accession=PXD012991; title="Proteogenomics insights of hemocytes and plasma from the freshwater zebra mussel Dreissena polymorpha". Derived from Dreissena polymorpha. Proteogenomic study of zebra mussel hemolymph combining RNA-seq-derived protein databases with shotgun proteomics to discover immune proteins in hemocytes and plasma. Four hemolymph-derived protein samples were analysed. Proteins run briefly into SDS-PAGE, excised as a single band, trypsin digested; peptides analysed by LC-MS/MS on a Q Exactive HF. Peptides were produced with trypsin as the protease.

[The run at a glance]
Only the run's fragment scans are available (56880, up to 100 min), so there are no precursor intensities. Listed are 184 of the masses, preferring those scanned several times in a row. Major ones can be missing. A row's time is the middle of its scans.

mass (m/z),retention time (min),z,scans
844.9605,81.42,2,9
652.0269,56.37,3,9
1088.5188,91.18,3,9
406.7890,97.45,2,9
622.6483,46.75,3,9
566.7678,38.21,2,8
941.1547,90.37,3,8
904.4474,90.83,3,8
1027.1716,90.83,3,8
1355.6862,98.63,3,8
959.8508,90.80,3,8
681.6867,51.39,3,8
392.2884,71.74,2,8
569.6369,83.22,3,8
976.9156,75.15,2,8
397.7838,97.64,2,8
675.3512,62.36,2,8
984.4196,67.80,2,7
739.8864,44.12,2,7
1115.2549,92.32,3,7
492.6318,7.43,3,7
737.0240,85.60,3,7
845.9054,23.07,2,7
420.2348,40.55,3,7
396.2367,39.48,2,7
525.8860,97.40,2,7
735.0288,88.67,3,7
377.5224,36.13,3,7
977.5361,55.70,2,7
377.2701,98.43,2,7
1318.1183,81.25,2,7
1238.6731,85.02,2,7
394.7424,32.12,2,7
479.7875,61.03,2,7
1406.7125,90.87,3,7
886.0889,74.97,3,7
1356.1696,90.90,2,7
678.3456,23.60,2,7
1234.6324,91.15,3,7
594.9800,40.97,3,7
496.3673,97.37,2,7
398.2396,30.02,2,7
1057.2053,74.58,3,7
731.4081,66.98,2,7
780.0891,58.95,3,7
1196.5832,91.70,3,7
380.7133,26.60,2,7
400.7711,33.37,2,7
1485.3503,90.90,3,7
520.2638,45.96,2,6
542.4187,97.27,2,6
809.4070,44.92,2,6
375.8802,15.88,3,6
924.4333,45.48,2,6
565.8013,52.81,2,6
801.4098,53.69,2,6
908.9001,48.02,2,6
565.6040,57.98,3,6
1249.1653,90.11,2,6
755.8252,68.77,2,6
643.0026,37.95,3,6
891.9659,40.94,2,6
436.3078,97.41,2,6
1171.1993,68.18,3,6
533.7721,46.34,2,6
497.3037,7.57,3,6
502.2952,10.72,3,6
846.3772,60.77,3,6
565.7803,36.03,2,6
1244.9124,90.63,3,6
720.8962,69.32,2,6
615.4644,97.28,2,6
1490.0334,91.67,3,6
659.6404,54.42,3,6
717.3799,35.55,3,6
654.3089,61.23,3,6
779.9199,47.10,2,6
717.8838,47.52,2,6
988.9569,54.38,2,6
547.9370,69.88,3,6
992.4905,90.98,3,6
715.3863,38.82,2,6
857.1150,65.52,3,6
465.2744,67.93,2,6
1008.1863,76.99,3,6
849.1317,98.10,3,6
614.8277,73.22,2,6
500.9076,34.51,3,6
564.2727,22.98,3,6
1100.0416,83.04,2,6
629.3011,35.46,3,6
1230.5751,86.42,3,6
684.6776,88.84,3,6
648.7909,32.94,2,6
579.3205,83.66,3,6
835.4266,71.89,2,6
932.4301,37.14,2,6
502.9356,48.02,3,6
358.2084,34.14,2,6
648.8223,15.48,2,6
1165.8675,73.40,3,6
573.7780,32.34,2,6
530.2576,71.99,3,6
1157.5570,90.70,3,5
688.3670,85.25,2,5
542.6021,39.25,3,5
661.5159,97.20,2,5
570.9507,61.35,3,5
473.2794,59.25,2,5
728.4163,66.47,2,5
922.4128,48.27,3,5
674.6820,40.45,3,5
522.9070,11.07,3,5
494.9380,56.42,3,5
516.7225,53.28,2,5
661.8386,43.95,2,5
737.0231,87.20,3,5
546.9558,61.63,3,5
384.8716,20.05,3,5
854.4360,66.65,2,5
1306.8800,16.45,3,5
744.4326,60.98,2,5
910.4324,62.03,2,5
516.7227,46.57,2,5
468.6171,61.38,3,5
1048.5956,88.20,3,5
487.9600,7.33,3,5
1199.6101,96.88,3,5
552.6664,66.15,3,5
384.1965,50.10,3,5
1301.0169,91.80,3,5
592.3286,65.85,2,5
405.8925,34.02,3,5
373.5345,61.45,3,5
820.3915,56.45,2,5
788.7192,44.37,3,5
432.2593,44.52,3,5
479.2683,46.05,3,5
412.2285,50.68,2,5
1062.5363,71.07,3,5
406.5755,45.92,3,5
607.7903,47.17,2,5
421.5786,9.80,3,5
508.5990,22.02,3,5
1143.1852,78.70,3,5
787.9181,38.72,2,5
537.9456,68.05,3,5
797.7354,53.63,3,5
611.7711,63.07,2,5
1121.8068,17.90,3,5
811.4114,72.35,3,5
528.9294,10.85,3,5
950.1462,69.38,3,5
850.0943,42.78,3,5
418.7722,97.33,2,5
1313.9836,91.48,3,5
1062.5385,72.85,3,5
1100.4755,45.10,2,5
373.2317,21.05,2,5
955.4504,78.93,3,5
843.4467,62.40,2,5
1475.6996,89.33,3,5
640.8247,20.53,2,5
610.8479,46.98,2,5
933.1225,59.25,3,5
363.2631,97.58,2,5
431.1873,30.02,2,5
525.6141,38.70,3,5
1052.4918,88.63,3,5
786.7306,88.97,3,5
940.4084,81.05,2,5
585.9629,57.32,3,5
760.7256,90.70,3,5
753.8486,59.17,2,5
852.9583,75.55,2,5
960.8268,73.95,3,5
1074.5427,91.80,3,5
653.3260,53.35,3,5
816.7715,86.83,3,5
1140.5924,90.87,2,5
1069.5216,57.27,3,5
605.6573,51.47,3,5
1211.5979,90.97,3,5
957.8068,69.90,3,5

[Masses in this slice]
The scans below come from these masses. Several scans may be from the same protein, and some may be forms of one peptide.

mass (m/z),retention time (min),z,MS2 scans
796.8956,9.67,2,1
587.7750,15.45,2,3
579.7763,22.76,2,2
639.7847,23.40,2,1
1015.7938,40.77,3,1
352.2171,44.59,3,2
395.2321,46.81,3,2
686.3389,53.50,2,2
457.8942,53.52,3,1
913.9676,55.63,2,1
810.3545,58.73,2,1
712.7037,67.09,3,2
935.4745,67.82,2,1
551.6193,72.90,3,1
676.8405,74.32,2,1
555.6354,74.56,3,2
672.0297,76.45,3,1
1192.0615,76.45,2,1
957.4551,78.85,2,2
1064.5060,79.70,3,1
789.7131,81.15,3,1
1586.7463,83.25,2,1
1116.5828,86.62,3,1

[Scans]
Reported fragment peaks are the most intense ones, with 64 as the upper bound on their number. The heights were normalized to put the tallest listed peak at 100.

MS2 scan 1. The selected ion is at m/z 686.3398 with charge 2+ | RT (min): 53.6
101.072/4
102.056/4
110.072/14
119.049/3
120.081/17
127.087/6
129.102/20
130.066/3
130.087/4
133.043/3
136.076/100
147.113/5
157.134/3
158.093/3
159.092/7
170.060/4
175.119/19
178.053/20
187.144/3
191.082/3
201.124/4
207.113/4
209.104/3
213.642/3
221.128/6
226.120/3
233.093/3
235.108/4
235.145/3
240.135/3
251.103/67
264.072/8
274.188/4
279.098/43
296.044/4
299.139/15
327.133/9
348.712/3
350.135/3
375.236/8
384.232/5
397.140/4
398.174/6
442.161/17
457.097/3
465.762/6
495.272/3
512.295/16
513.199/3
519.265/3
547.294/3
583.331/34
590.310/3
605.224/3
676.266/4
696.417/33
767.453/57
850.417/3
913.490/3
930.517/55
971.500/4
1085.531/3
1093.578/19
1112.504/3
Labelled peaks:
175.12,y1 +R
274.19,y2 +V
375.24,y3 +T
512.30,y4 +H
583.33,y5 +A
696.42,y6 +L
348.71,y6++
767.45,y7 +A
384.23,y7++
930.52,y8 +Y
465.76,y8++
1093.58,y9 +Y
547.29,y9++
279.10,b2 +DY
442.16,b3 +Y
605.22,b4 +Y
676.27,b5 +A
158.09,y1-NH3
495.27,y4-NH3
913.49,y8-NH3
251.10,a2
201.12,int TV
207.11,int YA-CO
209.10,int AH
235.11,int YA
299.14,int YY-CO
327.13,int YY
398.17,int YYA
110.07,imm H
136.08,imm Y
Assignment: DYYYALAHTVR
Match confidence: 99%
From: Alpha-1,4 glucan phosphorylase (DPMN_089212, A0A9D4KVJ3)

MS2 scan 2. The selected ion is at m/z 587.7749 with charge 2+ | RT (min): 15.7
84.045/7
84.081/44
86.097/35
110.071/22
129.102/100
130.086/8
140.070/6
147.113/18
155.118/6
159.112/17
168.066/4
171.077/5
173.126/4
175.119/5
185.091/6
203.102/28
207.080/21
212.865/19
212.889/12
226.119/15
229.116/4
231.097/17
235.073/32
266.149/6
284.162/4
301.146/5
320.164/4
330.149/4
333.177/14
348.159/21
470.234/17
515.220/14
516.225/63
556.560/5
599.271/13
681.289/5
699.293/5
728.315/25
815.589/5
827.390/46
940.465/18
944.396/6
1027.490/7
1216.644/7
Labelled peaks:
147.11,y1 +K
333.18,y3 +GE
470.23,y4 +H
599.27,y5 +E
728.32,y6 +E
827.39,y7 +V
940.47,y8 +I
1027.49,y9 +S
235.07,b2 +M[+15.9949]S
348.16,b3 +I
129.10,y1-H2O
130.09,y1-NH3
171.08,b2-CH4SO
330.15,b3-H2O
207.08,a2
320.16,a3
229.12,int VE
84.05,imm E-H2O
84.08,imm K-NH3
86.10,imm L/I
110.07,imm H
Assignment: M[+15.9949]SIVEEHGEK
Match confidence: 99%
From: Alpha-1,4 glucan phosphorylase (DPMN_089212, A0A9D4KVJ3)

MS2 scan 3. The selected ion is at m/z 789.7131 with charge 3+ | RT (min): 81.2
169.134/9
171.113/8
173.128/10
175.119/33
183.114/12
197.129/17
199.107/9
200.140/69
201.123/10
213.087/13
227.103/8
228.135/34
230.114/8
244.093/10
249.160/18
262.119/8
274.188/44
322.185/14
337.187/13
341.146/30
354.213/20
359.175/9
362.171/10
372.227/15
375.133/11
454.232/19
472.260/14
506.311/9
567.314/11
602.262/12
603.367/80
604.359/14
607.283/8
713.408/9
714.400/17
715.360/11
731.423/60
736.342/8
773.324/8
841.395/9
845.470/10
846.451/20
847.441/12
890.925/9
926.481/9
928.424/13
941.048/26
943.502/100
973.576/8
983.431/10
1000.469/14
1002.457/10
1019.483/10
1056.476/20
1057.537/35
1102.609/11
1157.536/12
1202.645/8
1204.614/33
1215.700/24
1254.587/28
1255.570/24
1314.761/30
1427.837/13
Labelled peaks:
175.12,y1 +R
322.19,y2 +F
506.31,y4 +AL
603.37,y5 +P
731.42,y6 +Q
846.45,y7 +D
943.50,y8 +P
472.26,y8++
1057.54,y9 +N
1204.61,y10 +F
228.14,b2 +NI
359.18,b3 +M
602.26,b5 +DQ
714.40,y6-NH3
926.48,y8-NH3
983.43,b9-NH3
200.14,a2
213.09,int PD
244.09,int DQ
262.12,int FN
341.15,int PDQ
375.13,int MDQ
Assignment: NIMDQINNGYFNPDQPALFR
Match confidence: 99%
From: a variant or close relative of Alpha-1,4 glucan phosphorylase (DPMN_089212, A0A9D4KVJ3)

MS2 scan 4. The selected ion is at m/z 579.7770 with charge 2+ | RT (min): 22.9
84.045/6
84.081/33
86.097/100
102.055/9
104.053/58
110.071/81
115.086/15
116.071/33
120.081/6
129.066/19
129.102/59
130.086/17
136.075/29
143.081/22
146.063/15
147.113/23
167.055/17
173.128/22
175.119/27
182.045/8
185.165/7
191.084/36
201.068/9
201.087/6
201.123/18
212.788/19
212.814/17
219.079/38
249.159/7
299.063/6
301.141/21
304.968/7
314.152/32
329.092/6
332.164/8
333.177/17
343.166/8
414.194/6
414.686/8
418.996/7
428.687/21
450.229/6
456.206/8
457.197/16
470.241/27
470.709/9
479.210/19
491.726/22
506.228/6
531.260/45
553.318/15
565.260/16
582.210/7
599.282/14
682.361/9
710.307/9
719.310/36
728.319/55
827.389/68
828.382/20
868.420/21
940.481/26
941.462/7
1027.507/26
Compared with scan 2, the neutral mass is about 16.00 Da lighter. Recurring here: scan 2's y1, y3, y4, y5, y6, y7, y8 and y9. Shifted by that mass: that scan's b2 to 219.08, b3 to 332.16.
Labelled peaks:
147.11,y1 +K
333.18,y3 +GE
470.24,y4 +H
599.28,y5 +E
728.32,y6 +E
827.39,y7 +V
414.19,y7++
940.48,y8 +I
1027.51,y9 +S
219.08,b2 +MS
332.16,b3 +I
129.10,y1-H2O
130.09,y1-NH3
710.31,y6-H2O
201.07,b2-H2O
314.15,b3-H2O
191.08,a2
173.13,int SI-CO
201.12,int SI
84.05,imm E-H2O
84.08,imm K-NH3
86.10,imm L/I
102.06,imm E
104.05,imm M
110.07,imm H
Assignment: MSIVEEHGEK
Match confidence: 99%
From: Alpha-1,4 glucan phosphorylase (DPMN_089212, A0A9D4KVJ3)

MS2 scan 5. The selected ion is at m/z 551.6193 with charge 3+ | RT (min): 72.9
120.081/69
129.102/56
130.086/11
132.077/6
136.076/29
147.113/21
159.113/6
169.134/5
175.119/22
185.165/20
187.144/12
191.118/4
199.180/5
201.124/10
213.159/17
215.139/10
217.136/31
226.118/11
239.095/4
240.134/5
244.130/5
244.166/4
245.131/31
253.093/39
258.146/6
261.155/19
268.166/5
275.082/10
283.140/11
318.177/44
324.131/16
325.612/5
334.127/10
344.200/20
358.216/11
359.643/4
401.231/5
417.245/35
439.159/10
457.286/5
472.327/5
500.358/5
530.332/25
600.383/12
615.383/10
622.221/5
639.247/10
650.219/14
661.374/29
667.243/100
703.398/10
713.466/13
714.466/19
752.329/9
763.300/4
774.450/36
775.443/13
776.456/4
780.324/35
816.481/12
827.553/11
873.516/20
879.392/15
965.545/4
Labelled peaks:
147.11,y1 +K
261.16,y2 +N
318.18,y3 +G
417.25,y4 +V
530.33,y5 +L
661.37,y6 +M
774.45,y7 +I
873.52,y8 +V
253.09,b2 +DH
324.13,b3 +A
439.16,b4 +D
667.24,b6 +NN
334.13,b6++
780.32,b7 +I
879.39,b8 +V
129.10,y1-H2O
130.09,y1-NH3
244.13,y2-NH3
650.22,b6-NH3
325.61,b6-NH3++
763.30,b7-NH3
639.25,a6
752.33,a7
185.17,int IV-CO
213.16,int IV
217.14,int IM-CO
245.13,int IM
344.20,int VIM
358.22,int IML
457.29,int IVIM
Assignment: DHADNNIVIMLVGNK
Match confidence: 99%
From: Ras-related protein Rab-11A (DPMN_038394, A0A9D4MGM6)

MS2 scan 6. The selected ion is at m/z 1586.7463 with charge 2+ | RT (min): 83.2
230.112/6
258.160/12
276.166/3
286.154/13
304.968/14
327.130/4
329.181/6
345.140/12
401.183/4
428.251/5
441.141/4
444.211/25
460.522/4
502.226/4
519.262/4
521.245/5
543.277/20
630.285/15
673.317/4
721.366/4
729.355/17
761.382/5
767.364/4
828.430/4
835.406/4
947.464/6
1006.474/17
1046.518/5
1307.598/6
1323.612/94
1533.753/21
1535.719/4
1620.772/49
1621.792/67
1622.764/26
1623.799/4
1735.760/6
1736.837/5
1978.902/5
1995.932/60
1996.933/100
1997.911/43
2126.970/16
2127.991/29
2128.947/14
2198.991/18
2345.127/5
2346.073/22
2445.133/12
Labelled peaks:
521.25,y4
721.37,y6 +TV
835.41,y7 +N
1006.47,y9 +GN
1323.61,y12 +PGY
1533.75,y14 +PI
767.36,y14++
1620.77,y15 +S
1995.93,y18 +PYD
2126.97,y19 +M
286.15,b2 +WV
401.18,b3 +D
502.23,b4 +T
630.29,b5 +Q
729.36,b6 +V
828.43,b7 +V
1046.52,b9 +FA
1978.90,y18-NH3
258.16,a2
230.11,int TQ
327.13,int DTQ-H2O
329.18,int TQV
345.14,int DTQ
428.25,int TQVV
673.32,int PYDSPI
1996.93,y18 13C
2127.99,y19 13C
Assignment: WVDTQVVFAMPYDSPIPGYGNNTVNTMR
Match confidence: 99%
From: Alpha-1,4 glucan phosphorylase (DPMN_089212, A0A9D4KVJ3)

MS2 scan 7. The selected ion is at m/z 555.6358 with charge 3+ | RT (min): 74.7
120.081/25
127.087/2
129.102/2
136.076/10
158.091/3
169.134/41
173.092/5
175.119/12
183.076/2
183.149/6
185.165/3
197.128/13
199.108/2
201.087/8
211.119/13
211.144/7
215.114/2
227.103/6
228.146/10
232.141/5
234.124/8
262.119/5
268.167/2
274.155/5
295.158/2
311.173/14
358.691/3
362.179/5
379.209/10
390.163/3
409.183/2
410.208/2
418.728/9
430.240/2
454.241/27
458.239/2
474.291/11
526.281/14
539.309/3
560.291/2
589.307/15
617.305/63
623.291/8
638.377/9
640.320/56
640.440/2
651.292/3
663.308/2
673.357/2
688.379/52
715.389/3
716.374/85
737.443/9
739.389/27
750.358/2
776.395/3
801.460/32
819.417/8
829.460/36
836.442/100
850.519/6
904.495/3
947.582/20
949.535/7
Labelled peaks:
175.12,y1 +R
232.14,y2 +G
379.21,y3 +F
526.28,y4 +F
640.32,y5 +N
739.39,y6 +V
836.44,y7 +P
418.73,y7++
949.54,y8 +L
228.15,b2 +AR
454.24,b4 +PE
617.31,b5 +Y
716.37,b6 +V
358.69,b6++
829.46,b7 +L
158.09,y1-NH3
215.11,y2-NH3
362.18,y3-NH3
623.29,y5-NH3
819.42,y7-NH3
410.21,y7-NH3++
211.12,b2-NH3
589.31,a5
688.38,a6
801.46,a7
169.13,int PV-CO
183.15,int LP-CO
197.13,int PV
199.11,int PE-CO
211.14,int LP
227.10,int PE
234.12,int NF-CO
262.12,int NF
311.17,int PVN
458.24,int PVNF
120.08,imm F
136.08,imm Y
Assignment: ARPEYVLPVNFFGR
Match confidence: 99%
From: Alpha-1,4 glucan phosphorylase (DPMN_089212, A0A9D4KVJ3)

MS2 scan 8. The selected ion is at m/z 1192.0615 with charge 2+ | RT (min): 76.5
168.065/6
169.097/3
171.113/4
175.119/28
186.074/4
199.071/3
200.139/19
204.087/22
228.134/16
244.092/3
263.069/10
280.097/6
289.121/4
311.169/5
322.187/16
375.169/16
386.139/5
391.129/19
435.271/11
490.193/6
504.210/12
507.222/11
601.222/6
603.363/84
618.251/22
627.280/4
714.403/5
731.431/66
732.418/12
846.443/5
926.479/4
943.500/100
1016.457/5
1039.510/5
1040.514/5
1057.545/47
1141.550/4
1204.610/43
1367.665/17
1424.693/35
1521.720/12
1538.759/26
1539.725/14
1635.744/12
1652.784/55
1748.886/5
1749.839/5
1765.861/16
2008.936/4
Relative to scan 3, this peptide measures about 15.99 Da heavier. Recurring here: scan 3's y1, y2, y5, y6, y7, y8, y9 and y10. Moved by the same mass: scan 3's b3 to 375.17, b5 to 618.25.
Labelled peaks:
175.12,y1 +R
322.19,y2 +F
435.27,y3 +L
603.36,y5 +PA
731.43,y6 +Q
846.44,y7 +D
943.50,y8 +P
1057.55,y9 +N
1204.61,y10 +F
1367.67,y11 +Y
1424.69,y12 +G
1538.76,y13 +N
1652.78,y14 +N
1765.86,y15 +I
2008.94,y17 +DQ
228.13,b2 +NI
375.17,b3 +M[+15.9949]
490.19,b4 +D
618.25,b5 +Q
1016.46,b9
714.40,y6-NH3
926.48,y8-NH3
1040.51,y9-NH3
1521.72,y13-NH3
1635.74,y14-NH3
311.17,b3-CH4SO
601.22,b5-NH3
200.14,a2
169.10,int PA
244.09,int DQ
263.07,int M[+15.9949]D
391.13,int M[+15.9949]DQ
504.21,int IM[+15.9949]DQ
Assignment: NIM[+15.9949]DQINNGYFNPDQPALFR
Match confidence: 99%
From: a variant or close relative of Alpha-1,4 glucan phosphorylase (DPMN_089212, A0A9D4KVJ3)

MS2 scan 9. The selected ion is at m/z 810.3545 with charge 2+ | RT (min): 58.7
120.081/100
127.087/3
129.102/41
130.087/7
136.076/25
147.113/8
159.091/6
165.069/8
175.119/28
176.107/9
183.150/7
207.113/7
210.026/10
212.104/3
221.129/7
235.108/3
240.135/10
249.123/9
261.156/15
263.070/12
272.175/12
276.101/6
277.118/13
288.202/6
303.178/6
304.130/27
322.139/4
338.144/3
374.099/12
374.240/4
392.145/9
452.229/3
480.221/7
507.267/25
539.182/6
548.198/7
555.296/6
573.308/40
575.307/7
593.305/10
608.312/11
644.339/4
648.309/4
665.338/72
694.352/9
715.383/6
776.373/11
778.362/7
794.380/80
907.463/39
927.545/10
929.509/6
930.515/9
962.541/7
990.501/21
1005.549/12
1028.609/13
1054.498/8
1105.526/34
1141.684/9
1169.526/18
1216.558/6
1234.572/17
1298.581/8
Labelled peaks:
175.12,y1 +R
303.18,y2 +Q
507.27,y4 +GF
608.31,y5 +T
665.34,y6 +G
794.38,y7 +E
907.46,y8 +I
1054.50,y9 +M[+15.9949]
1169.53,y10 +D
322.14,b3 +SSF
648.31,y6-NH3
776.37,y7-H2O
990.50,y9-CH4SO
1105.53,y10-CH4SO
1234.57,y11-CH4SO
304.13,b3-H2O
548.20,b5-H2O
207.11,int SF-CO
235.11,int SF
249.12,int FE-CO
263.07,int DM[+15.9949]
277.12,int FE
392.15,int FED
539.18,int FEDM[+15.9949]
120.08,imm F
Assignment: SSFEDM[+15.9949]IEGTGFQR
Match confidence: 99%
From: 2-oxoglutarate dehydrogenase E1 component/KDG C-terminal domain-containing protein (DPMN_024576, A0A9D4LPZ9)

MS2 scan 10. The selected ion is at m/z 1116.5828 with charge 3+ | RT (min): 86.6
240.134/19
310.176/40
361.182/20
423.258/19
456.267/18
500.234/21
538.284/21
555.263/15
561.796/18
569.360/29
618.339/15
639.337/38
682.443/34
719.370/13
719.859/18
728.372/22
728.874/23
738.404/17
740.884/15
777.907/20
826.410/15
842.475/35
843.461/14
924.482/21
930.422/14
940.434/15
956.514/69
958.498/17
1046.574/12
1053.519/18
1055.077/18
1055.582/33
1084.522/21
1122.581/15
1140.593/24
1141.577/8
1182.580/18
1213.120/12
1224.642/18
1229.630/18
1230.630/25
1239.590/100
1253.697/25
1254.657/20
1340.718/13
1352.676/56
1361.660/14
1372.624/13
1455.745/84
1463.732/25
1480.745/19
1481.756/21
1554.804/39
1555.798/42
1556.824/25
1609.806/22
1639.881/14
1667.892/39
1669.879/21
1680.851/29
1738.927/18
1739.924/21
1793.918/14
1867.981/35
Labelled peaks:
310.18,y2 +YK
423.26,y3 +L
538.28,y4 +D
639.34,y5 +T
738.40,y6 +V
924.48,y7 +W
1053.52,y8 +E
1182.58,y9 +E
1239.59,y10 +G
1352.68,y11 +I
1480.75,y12 +K
740.88,y12++
1609.81,y13 +E
1680.85,y14 +A
1793.92,y15 +I
456.27,b3 +RWL
569.36,b4 +L
682.44,b5 +L
842.48,b6 +C[+57.0215]
956.51,b7 +N
1140.59,b9 +PS
1253.70,b10 +L
1340.72,b11 +S
1455.75,b12 +D
728.37,b12++
1554.80,b13 +V
777.91,b13++
1667.89,b14 +I
1738.93,b15 +A
1867.98,b16 +E
1055.08,b18++ +KI
1463.73,y12-NH3
1122.58,b9-H2O
561.80,b9-H2O++
618.34,b10-H2O++
719.37,b12-H2O++
719.86,b12-NH3++
1046.57,b18-NH3++
500.23,int PSLSD
728.87,b12++ 13C
1055.58,b18++ 13C
1481.76,y12 13C
1555.80,b13 13C
1739.92,b15 13C
Assignment: RWLLLC[+57.0215]NPSLSDVIAEKIGEEWVTDLYK
Match confidence: 99%
From: Alpha-1,4 glucan phosphorylase (DPMN_089212, A0A9D4KVJ3)

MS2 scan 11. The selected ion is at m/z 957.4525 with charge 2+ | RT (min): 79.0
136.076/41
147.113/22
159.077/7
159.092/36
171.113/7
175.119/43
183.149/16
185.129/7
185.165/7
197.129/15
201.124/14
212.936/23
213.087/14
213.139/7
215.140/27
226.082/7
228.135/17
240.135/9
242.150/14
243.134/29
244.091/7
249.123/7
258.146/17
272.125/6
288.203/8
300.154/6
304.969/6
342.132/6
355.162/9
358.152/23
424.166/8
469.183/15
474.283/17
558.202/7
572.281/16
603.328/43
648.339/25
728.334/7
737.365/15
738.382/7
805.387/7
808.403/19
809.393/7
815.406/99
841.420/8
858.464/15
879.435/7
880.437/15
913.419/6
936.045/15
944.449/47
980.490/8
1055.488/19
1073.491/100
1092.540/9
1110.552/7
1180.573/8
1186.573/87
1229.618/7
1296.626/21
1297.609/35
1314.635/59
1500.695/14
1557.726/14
Labelled peaks:
175.12,y1 +R
288.20,y2 +L
474.28,y3 +W
603.33,y4 +E
815.41,y6 +PD
944.45,y7 +E
1073.49,y8 +E
1186.57,y9 +I
1314.64,y10 +Q
1557.73,y12 +GW
243.13,b2 +IE
728.33,b6
841.42,b7 +I
1055.49,y8-H2O
1296.63,y10-H2O
1297.61,y10-NH3
215.14,a2
213.09,int PD
242.15,int QI
342.13,int EPD
358.15,int NGW
159.09,imm W
Assignment: IENGWQIEEPDEWLR
Match confidence: 99%
From: Alpha-1,4 glucan phosphorylase (DPMN_089212, A0A9D4KVJ3)

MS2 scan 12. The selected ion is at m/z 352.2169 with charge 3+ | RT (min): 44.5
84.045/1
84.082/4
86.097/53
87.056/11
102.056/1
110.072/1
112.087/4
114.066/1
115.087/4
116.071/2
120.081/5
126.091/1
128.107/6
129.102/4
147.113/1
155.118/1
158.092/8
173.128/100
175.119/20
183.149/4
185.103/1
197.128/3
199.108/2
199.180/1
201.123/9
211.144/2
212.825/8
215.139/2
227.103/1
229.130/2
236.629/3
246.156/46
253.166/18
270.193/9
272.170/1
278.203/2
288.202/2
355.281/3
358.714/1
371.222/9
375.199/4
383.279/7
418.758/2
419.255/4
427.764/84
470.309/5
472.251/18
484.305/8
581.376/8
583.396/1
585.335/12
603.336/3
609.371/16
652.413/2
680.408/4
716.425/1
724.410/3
Labelled peaks:
175.12,y1 +R
246.16,y2 +A
375.20,y3 +E
472.25,y4 +P
236.63,y4++
585.34,y5 +L
371.22,y6++ +R
427.76,y7++ +L
484.31,y8++ +L
201.12,b2 +SL
470.31,b4 +LR
583.40,b5 +L
158.09,y1-NH3
229.13,y2-NH3
724.41,y6-NH3
418.76,y7-H2O++
419.26,y7-NH3++
173.13,a2
183.15,int LP-CO
199.11,int PE-CO
211.14,int LP
227.10,int PE
270.19,int LR
383.28,int LLR
84.05,imm E-H2O
86.10,imm L/I
102.06,imm E
112.09,imm R-NH3
Assignment: SLLRLPEAR
Match confidence: 99%
From: 2-oxoglutarate dehydrogenase E1 component/KDG C-terminal domain-containing protein (DPMN_024576, A0A9D4LPZ9)

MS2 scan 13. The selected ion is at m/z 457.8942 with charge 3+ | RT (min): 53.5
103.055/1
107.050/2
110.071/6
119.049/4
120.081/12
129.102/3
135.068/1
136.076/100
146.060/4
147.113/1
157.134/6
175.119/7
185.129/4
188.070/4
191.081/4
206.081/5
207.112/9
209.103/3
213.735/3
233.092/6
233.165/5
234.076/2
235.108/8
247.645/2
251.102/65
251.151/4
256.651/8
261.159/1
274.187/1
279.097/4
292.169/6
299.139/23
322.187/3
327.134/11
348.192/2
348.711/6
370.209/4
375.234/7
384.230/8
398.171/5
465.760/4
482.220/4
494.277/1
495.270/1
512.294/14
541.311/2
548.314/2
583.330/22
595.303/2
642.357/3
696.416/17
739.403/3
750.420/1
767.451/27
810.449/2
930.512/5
Same neutral mass as scan 1, at another charge and at about the same time. The peaks in common include that scan's y4, y5, y6, y6++, y7, y7++, y8 and y8++.
Labelled peaks:
175.12,y1 +R
274.19,y2 +V
375.23,y3 +T
512.29,y4 +H
256.65,y4++
583.33,y5 +A
292.17,y5++
696.42,y6 +L
348.71,y6++
767.45,y7 +A
384.23,y7++
930.51,y8 +Y
465.76,y8++
279.10,b2 +DY
495.27,y4-NH3
247.65,y4-H2O++
750.42,y7-NH3
251.10,a2
157.13,int AL-CO
185.13,int AL
207.11,int YA-CO
209.10,int AH
235.11,int YA
299.14,int YY-CO
322.19,int LAH
327.13,int YY
348.19,int YAL
398.17,int YYA
110.07,imm H
136.08,imm Y
Assignment: DYYYALAHTVR
Match confidence: 99%
From: Alpha-1,4 glucan phosphorylase (DPMN_089212, A0A9D4KVJ3)

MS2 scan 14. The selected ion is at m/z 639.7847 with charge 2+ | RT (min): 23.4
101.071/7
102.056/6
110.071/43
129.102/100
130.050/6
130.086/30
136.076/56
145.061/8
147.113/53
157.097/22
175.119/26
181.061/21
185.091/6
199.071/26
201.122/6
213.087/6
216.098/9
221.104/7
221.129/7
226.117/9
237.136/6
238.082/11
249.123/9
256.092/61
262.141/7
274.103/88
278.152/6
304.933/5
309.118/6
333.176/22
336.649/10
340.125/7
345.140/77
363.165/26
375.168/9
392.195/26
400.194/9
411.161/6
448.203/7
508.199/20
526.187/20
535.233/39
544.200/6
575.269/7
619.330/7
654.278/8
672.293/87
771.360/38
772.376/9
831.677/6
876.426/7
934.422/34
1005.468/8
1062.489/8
Labelled peaks:
147.11,y1 +K
262.14,y2 +D
333.18,y3 +A
448.20,y4 +D
535.23,y5 +S
672.29,y6 +H
336.65,y6++
771.36,y7 +V
934.42,y8 +Y
1005.47,y9 +A
1062.49,y10 +G
575.27,y11++ +S
130.05,b1 +[+42.0106]-S
274.10,b3 +SG
345.14,b4 +A
508.20,b5 +Y
129.10,y1-H2O
130.09,y1-NH3
654.28,y6-H2O
199.07,b2-H2O
256.09,b3-H2O
102.06,a1
145.06,int SG
216.10,int SGA
237.14,int VH
340.13,int HSD
400.19,int YVH
411.16,int HSDA
110.07,imm H
136.08,imm Y
Assignment: [+42.0106]-SSGAYVHSDADK
Match confidence: 99%
From: Alpha-1,4 glucan phosphorylase (DPMN_089212, A0A9D4KVJ3)

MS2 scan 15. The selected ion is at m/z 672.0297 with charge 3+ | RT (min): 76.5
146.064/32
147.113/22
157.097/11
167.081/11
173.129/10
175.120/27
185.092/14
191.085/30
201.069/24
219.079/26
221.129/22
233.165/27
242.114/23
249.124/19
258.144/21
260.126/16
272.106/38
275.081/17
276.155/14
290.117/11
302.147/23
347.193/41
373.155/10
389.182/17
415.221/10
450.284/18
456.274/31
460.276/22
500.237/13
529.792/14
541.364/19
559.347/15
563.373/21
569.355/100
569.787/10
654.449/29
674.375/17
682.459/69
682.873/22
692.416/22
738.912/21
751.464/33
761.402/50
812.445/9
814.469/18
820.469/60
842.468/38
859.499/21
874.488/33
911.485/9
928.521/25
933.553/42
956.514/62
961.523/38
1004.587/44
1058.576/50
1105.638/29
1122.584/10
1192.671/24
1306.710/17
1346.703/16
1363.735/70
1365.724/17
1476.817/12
Against scan 10, the neutral mass is about 1333.66 Da lighter. Recurring here: scan 10's b3, b4, b6 and b7. Shifted by that mass: scan 10's y13 to 276.16 (y2 here), y14 to 347.19 (y3 here).
Labelled peaks:
147.11,y1 +K
276.16,y2 +E
347.19,y3 +A
460.28,y4 +I
559.35,y5 +V
674.38,y6 +D
761.40,y7 +S
874.49,y8 +L
961.52,y9 +S
1058.58,y10 +P
529.79,y10++
456.27,b3 +RWL
569.36,b4 +L
842.47,b6 +LC[+57.0215]
956.51,b7 +N
258.14,y2-H2O
1122.58,b9-H2O
541.36,a4
928.52,a7
415.22,int LSDV
500.24,int PSLSD
Assignment: RWLLLC[+57.0215]NPSLSDVIAEK
Match confidence: 99%
From: Alpha-1,4 glucan phosphorylase (DPMN_089212, A0A9D4KVJ3)
Likely also present: MSATFIGNSTAIQELFKR, 3+, precursor 672.02. Ions: y1 175.12, b2 219.08, b3 290.12, y3 450.28, y6 820.47, y7 933.55, y8 1004.59, y9 1105.64, y10 1192.67, y11 1306.71, y12 1363.74, y13 1476.82

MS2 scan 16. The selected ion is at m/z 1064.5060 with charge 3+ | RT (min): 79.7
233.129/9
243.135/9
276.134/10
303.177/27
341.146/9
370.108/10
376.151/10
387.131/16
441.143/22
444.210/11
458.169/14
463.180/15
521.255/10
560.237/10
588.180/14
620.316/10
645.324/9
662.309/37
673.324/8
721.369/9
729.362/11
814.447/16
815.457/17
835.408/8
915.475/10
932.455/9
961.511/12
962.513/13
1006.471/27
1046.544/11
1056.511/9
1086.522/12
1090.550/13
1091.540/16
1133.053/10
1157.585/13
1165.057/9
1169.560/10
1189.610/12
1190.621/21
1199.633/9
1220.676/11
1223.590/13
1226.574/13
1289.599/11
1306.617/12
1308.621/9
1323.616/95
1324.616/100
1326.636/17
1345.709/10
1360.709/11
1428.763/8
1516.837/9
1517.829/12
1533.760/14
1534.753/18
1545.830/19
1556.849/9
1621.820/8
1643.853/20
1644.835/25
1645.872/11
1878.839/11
Labelled peaks:
521.26,y4
620.32,y5 +V
721.37,y6 +T
835.41,y7 +N
1006.47,y9 +GN
1169.56,y10 +Y
1226.57,y11 +G
1323.62,y12 +P
662.31,y12++
1533.76,y14 +PI
729.36,b6
1046.54,b9 +VFA
1306.62,y12-NH3
376.15,int PYD
444.21,int VDTQ
560.24,int PYDSP
673.32,int PYDSPI
1324.62,y12 13C
1534.75,y14 13C
Assignment: WVDTQVVFAM[+15.9949]PYDSPIPGYGNNTVNTMR selected as M+3
Match confidence: 90%
From: Alpha-1,4 glucan phosphorylase (DPMN_089212, A0A9D4KVJ3)

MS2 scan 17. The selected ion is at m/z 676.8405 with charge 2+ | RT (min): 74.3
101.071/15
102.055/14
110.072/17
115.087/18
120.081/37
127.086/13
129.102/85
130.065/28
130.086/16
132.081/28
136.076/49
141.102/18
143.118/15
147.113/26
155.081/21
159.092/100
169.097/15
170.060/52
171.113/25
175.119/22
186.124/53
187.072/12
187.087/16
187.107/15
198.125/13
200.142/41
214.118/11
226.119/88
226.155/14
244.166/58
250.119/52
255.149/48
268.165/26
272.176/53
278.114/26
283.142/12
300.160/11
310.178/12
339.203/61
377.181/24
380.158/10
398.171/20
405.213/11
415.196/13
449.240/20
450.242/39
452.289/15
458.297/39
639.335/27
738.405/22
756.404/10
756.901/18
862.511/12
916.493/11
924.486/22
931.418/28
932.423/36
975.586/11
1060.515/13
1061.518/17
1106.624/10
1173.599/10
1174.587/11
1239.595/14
Against scan 10, this peptide measures about 1995.06 Da lighter. The peaks in common include that scan's y2, y5, y6, y7 and y10.
Labelled peaks:
147.11,y1 +K
310.18,y2 +Y
639.34,y5 +TDL
738.41,y6 +V
924.49,y7 +W
1239.60,y10 +GEE
171.11,b2 +IG
300.16,b3 +E
129.10,y1-H2O
130.09,y1-NH3
143.12,a2
102.06,imm E
136.08,imm Y
159.09,imm W
Assignment: IGEEWVTDLYK
Match confidence: 99%
From: Alpha-1,4 glucan phosphorylase (DPMN_089212, A0A9D4KVJ3)

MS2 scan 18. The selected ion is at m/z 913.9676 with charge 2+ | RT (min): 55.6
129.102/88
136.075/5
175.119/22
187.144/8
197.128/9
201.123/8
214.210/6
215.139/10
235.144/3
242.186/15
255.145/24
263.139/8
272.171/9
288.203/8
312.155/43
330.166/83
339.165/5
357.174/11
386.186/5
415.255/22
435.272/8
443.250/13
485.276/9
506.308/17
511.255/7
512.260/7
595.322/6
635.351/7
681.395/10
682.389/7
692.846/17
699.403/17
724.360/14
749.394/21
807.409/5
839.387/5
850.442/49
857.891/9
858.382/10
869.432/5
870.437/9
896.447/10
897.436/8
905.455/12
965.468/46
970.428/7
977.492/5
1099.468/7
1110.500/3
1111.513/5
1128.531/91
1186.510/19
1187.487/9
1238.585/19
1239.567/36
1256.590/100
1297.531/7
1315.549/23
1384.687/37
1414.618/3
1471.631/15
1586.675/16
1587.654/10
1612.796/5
Labelled peaks:
175.12,y1 +R
288.20,y2 +L
435.27,y3 +F
506.31,y4 +A
635.35,y5 +E
749.39,y6 +N
850.44,y7 +T
965.47,y8 +D
1128.53,y9 +Y
1256.59,y10 +Q
1384.69,y11 +K
692.85,y11++
1612.80,y13 +DL
215.14,b2 +LT
330.17,b3 +D
443.25,b4 +L
699.40,b6 +KQ
977.49,b8 +YD
1111.51,y9-NH3
1238.59,y10-H2O
1239.57,y10-NH3
197.13,b2-H2O
312.16,b3-H2O
681.40,b6-H2O
187.14,a2
415.26,a4
905.46,precursor-NH3++
242.19,int LK
136.08,imm Y
Assignment: LTDLKQYDTNEAFLR
Match confidence: 99%
From: Alpha-1,4 glucan phosphorylase (DPMN_089212, A0A9D4KVJ3)

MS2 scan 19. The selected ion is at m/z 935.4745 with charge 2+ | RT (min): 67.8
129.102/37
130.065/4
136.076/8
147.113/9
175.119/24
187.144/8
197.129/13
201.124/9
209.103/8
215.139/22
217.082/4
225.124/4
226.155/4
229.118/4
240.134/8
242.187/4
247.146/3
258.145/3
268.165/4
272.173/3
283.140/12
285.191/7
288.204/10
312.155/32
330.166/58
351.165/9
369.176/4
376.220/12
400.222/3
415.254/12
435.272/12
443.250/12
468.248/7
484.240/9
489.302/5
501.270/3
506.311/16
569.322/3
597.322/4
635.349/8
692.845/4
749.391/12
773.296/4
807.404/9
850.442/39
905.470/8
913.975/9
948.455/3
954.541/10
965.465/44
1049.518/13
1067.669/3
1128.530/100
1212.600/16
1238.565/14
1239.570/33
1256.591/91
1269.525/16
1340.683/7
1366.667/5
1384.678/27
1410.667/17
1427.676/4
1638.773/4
Against scan 18, the neutral mass is about 43.01 Da heavier. Recurring here: scan 18's y3, y4, y5, y6, y7, y8, y9 and y10. Shifted by that mass: scan 18's y11 to 1427.68.
Labelled peaks:
175.12,y1 +R
288.20,y2 +L
435.27,y3 +F
506.31,y4 +A
635.35,y5 +E
749.39,y6 +N
850.44,y7 +T
965.47,y8 +D
1128.53,y9 +Y
1256.59,y10 +Q
1427.68,y11 +K[+43.0058]
215.14,b2 +LT
330.17,b3 +D
443.25,b4 +L
905.47,b7 +K[+43.0058]QY
1239.57,y10-NH3
1410.67,y11-NH3
1638.77,y13-NH3
197.13,b2-H2O
312.16,b3-H2O
597.32,b5-NH3
187.14,a2
415.25,a4
201.12,int DL-CO
217.08,int TD
229.12,int DL
285.19,int LK[+43.0058]
400.22,int DLK[+43.0058]
501.27,int TDLK[+43.0058]
136.08,imm Y
Assignment: LTDLK[+43.0058]QYDTNEAFLR
Match confidence: 90%
From: Alpha-1,4 glucan phosphorylase (DPMN_089212, A0A9D4KVJ3)

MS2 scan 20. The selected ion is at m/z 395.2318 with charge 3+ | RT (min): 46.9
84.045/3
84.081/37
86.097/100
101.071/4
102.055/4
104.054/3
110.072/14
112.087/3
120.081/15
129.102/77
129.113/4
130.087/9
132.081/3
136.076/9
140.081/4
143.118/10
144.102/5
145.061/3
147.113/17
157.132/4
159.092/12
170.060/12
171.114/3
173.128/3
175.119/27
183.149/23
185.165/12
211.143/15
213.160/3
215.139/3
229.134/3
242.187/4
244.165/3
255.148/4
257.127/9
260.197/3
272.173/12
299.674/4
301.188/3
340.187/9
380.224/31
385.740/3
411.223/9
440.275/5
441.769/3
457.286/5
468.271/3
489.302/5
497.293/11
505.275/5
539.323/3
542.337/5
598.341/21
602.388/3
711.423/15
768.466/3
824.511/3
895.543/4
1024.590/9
Labelled peaks: none
Assignment: no peptide assigned

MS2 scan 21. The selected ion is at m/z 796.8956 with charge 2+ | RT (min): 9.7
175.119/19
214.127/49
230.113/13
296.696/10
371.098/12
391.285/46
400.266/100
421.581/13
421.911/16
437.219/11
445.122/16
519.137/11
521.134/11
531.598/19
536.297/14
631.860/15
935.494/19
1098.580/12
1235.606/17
Labelled peaks:
175.12,y1 +R
400.27,y3 +PK
935.49,y7
1235.61,y9 +HY
230.11,b2 +TQ
Assignment: TQQHYYEKDPKR
Match confidence: 99%
From: Alpha-1,4 glucan phosphorylase (DPMN_089212, A0A9D4KVJ3)

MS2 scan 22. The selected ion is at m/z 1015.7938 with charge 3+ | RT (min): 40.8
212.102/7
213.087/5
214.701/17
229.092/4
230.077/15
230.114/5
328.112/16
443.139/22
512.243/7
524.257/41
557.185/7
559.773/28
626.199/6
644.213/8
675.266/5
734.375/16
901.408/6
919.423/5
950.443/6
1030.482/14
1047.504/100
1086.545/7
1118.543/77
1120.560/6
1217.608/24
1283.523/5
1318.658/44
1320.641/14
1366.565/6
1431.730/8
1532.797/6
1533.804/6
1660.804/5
Labelled peaks:
734.38,y7
950.44,y9 +TD
1047.50,y10 +P
524.26,y10++
1118.54,y11 +A
559.77,y11++
1217.61,y12 +V
1318.66,y13 +T
1431.73,y14 +I
1532.80,y15 +T
1086.55,y21++
230.08,b2 +DN
557.19,b5 +PDD
1030.48,y10-NH3
212.10,int NP
213.09,int PD
229.09,int NN
230.11,int QT
328.11,int PDD
443.14,int PDDD
512.24,int PSNNV
644.21,int PDDDNS
1533.80,y15 13C
Assignment: DNPDDDNSPSNNVQTITVAPTDNSSGNKK selected as M+1
Match confidence: 75%
Could also be: DNPDDDN[+0.9840]SPSNNVQTITVAPTDNSSGNKK, probability 10%; something unlisted, probability 15%
The 1 Da shift has two readings: isotope or deamidation.
From: Ras-related protein Rab-11A (DPMN_038394, A0A9D4MGM6)

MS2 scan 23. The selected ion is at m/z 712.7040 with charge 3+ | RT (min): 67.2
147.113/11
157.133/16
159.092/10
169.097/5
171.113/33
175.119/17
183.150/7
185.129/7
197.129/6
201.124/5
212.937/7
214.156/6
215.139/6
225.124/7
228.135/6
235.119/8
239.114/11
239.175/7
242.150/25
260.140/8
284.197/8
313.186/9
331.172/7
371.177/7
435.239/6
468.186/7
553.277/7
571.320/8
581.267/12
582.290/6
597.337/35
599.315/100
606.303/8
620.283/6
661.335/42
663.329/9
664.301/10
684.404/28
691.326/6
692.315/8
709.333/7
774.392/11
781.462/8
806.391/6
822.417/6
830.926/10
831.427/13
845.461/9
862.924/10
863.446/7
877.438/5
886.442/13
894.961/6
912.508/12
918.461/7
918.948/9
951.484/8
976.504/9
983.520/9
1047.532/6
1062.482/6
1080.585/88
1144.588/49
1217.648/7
Labelled peaks:
175.12,y1 +R
435.24,y3 +LM[+15.9949]
661.34,y5 +PE
331.17,y5++
845.46,y7 +AI
976.50,y8 +M
1047.53,y9 +A
1144.59,y10 +P
806.39,y14++
862.92,y15++ +L
171.11,b2 +VA
284.20,b3 +I
597.34,y5-CH4SO
781.46,y7-CH4SO
1080.59,y10-CH4SO
1217.65,y11-CH4SO
774.39,y14-CH4SO++
830.93,y15-CH4SO++
313.19,int AIQ
371.18,int PAMA
468.19,int NDTH
831.43,y15-CH4SO++ 13C
Assignment: VAIQLNDTHPAMAIPELM[+15.9949]R
Match confidence: 99%
From: Alpha-1,4 glucan phosphorylase (DPMN_089212, A0A9D4KVJ3)

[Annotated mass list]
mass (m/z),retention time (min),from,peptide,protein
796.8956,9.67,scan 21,TQQHYYEKDPKR,"Alpha-1,4 glucan phosphorylase (A0A9D4KVJ3)"
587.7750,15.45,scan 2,M[+15.9949]SIVEEHGEK,"Alpha-1,4 glucan phosphorylase (A0A9D4KVJ3)"
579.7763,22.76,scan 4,MSIVEEHGEK,"Alpha-1,4 glucan phosphorylase (A0A9D4KVJ3)"
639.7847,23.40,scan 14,[+42.0106]-SSGAYVHSDADK,"Alpha-1,4 glucan phosphorylase (A0A9D4KVJ3)"
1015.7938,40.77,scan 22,DNPDDDNSPSNNVQTITVAPTDNSSGNKK selected as M+1 (uncertain),Ras-related protein Rab-11A (A0A9D4MGM6)
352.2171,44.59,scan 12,SLLRLPEAR,2-oxoglutarate dehydrogenase E1 component/KDG C-terminal domain-containing protein (A0A9D4LPZ9)
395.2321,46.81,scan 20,no label,-
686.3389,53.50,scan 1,DYYYALAHTVR,"Alpha-1,4 glucan phosphorylase (A0A9D4KVJ3)"
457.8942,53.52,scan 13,DYYYALAHTVR,"Alpha-1,4 glucan phosphorylase (A0A9D4KVJ3)"
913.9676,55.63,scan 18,LTDLKQYDTNEAFLR,"Alpha-1,4 glucan phosphorylase (A0A9D4KVJ3)"
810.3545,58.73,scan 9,SSFEDM[+15.9949]IEGTGFQR,2-oxoglutarate dehydrogenase E1 component/KDG C-terminal domain-containing protein (A0A9D4LPZ9)
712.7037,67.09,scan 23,VAIQLNDTHPAMAIPELM[+15.9949]R,"Alpha-1,4 glucan phosphorylase (A0A9D4KVJ3)"
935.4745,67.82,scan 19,LTDLK[+43.0058]QYDTNEAFLR,"Alpha-1,4 glucan phosphorylase (A0A9D4KVJ3)"
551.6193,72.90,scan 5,DHADNNIVIMLVGNK,Ras-related protein Rab-11A (A0A9D4MGM6)
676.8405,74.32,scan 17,IGEEWVTDLYK,"Alpha-1,4 glucan phosphorylase (A0A9D4KVJ3)"
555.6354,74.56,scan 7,ARPEYVLPVNFFGR,"Alpha-1,4 glucan phosphorylase (A0A9D4KVJ3)"
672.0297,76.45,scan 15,RWLLLC[+57.0215]NPSLSDVIAEK,"Alpha-1,4 glucan phosphorylase (A0A9D4KVJ3)"
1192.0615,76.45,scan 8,NIM[+15.9949]DQINNGYFNPDQPALFR,"a variant or close relative of Alpha-1,4 glucan phosphorylase (A0A9D4KVJ3)"
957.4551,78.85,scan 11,IENGWQIEEPDEWLR,"Alpha-1,4 glucan phosphorylase (A0A9D4KVJ3)"
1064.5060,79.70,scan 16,WVDTQVVFAM[+15.9949]PYDSPIPGYGNNTVNTMR selected as M+3,"Alpha-1,4 glucan phosphorylase (A0A9D4KVJ3)"
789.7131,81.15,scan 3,NIMDQINNGYFNPDQPALFR,"a variant or close relative of Alpha-1,4 glucan phosphorylase (A0A9D4KVJ3)"
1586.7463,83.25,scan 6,WVDTQVVFAMPYDSPIPGYGNNTVNTMR,"Alpha-1,4 glucan phosphorylase (A0A9D4KVJ3)"
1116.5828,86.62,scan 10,RWLLLC[+57.0215]NPSLSDVIAEKIGEEWVTDLYK,"Alpha-1,4 glucan phosphorylase (A0A9D4KVJ3)"

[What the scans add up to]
- Scans 1, 2, 3, 4, 6, 7, 8, 10, 11, 13, 14, 15, 16, 17, 18, 19, 21 and 23: 13 peptides of Alpha-1,4 glucan phosphorylase (DPMN_089212, A0A9D4KVJ3) or of its close relatives.
- Scans 5 and 22: 2 peptides of Ras-related protein Rab-11A (DPMN_038394, A0A9D4MGM6). These scans cover residues 111-125 and 183-211 of its 216 residues.
- Scans 9 and 12: 2 peptides of 2-oxoglutarate dehydrogenase E1 component/KDG C-terminal domain-containing protein (DPMN_024576, A0A9D4LPZ9). These scans cover residues 5-27 of its 86 residues.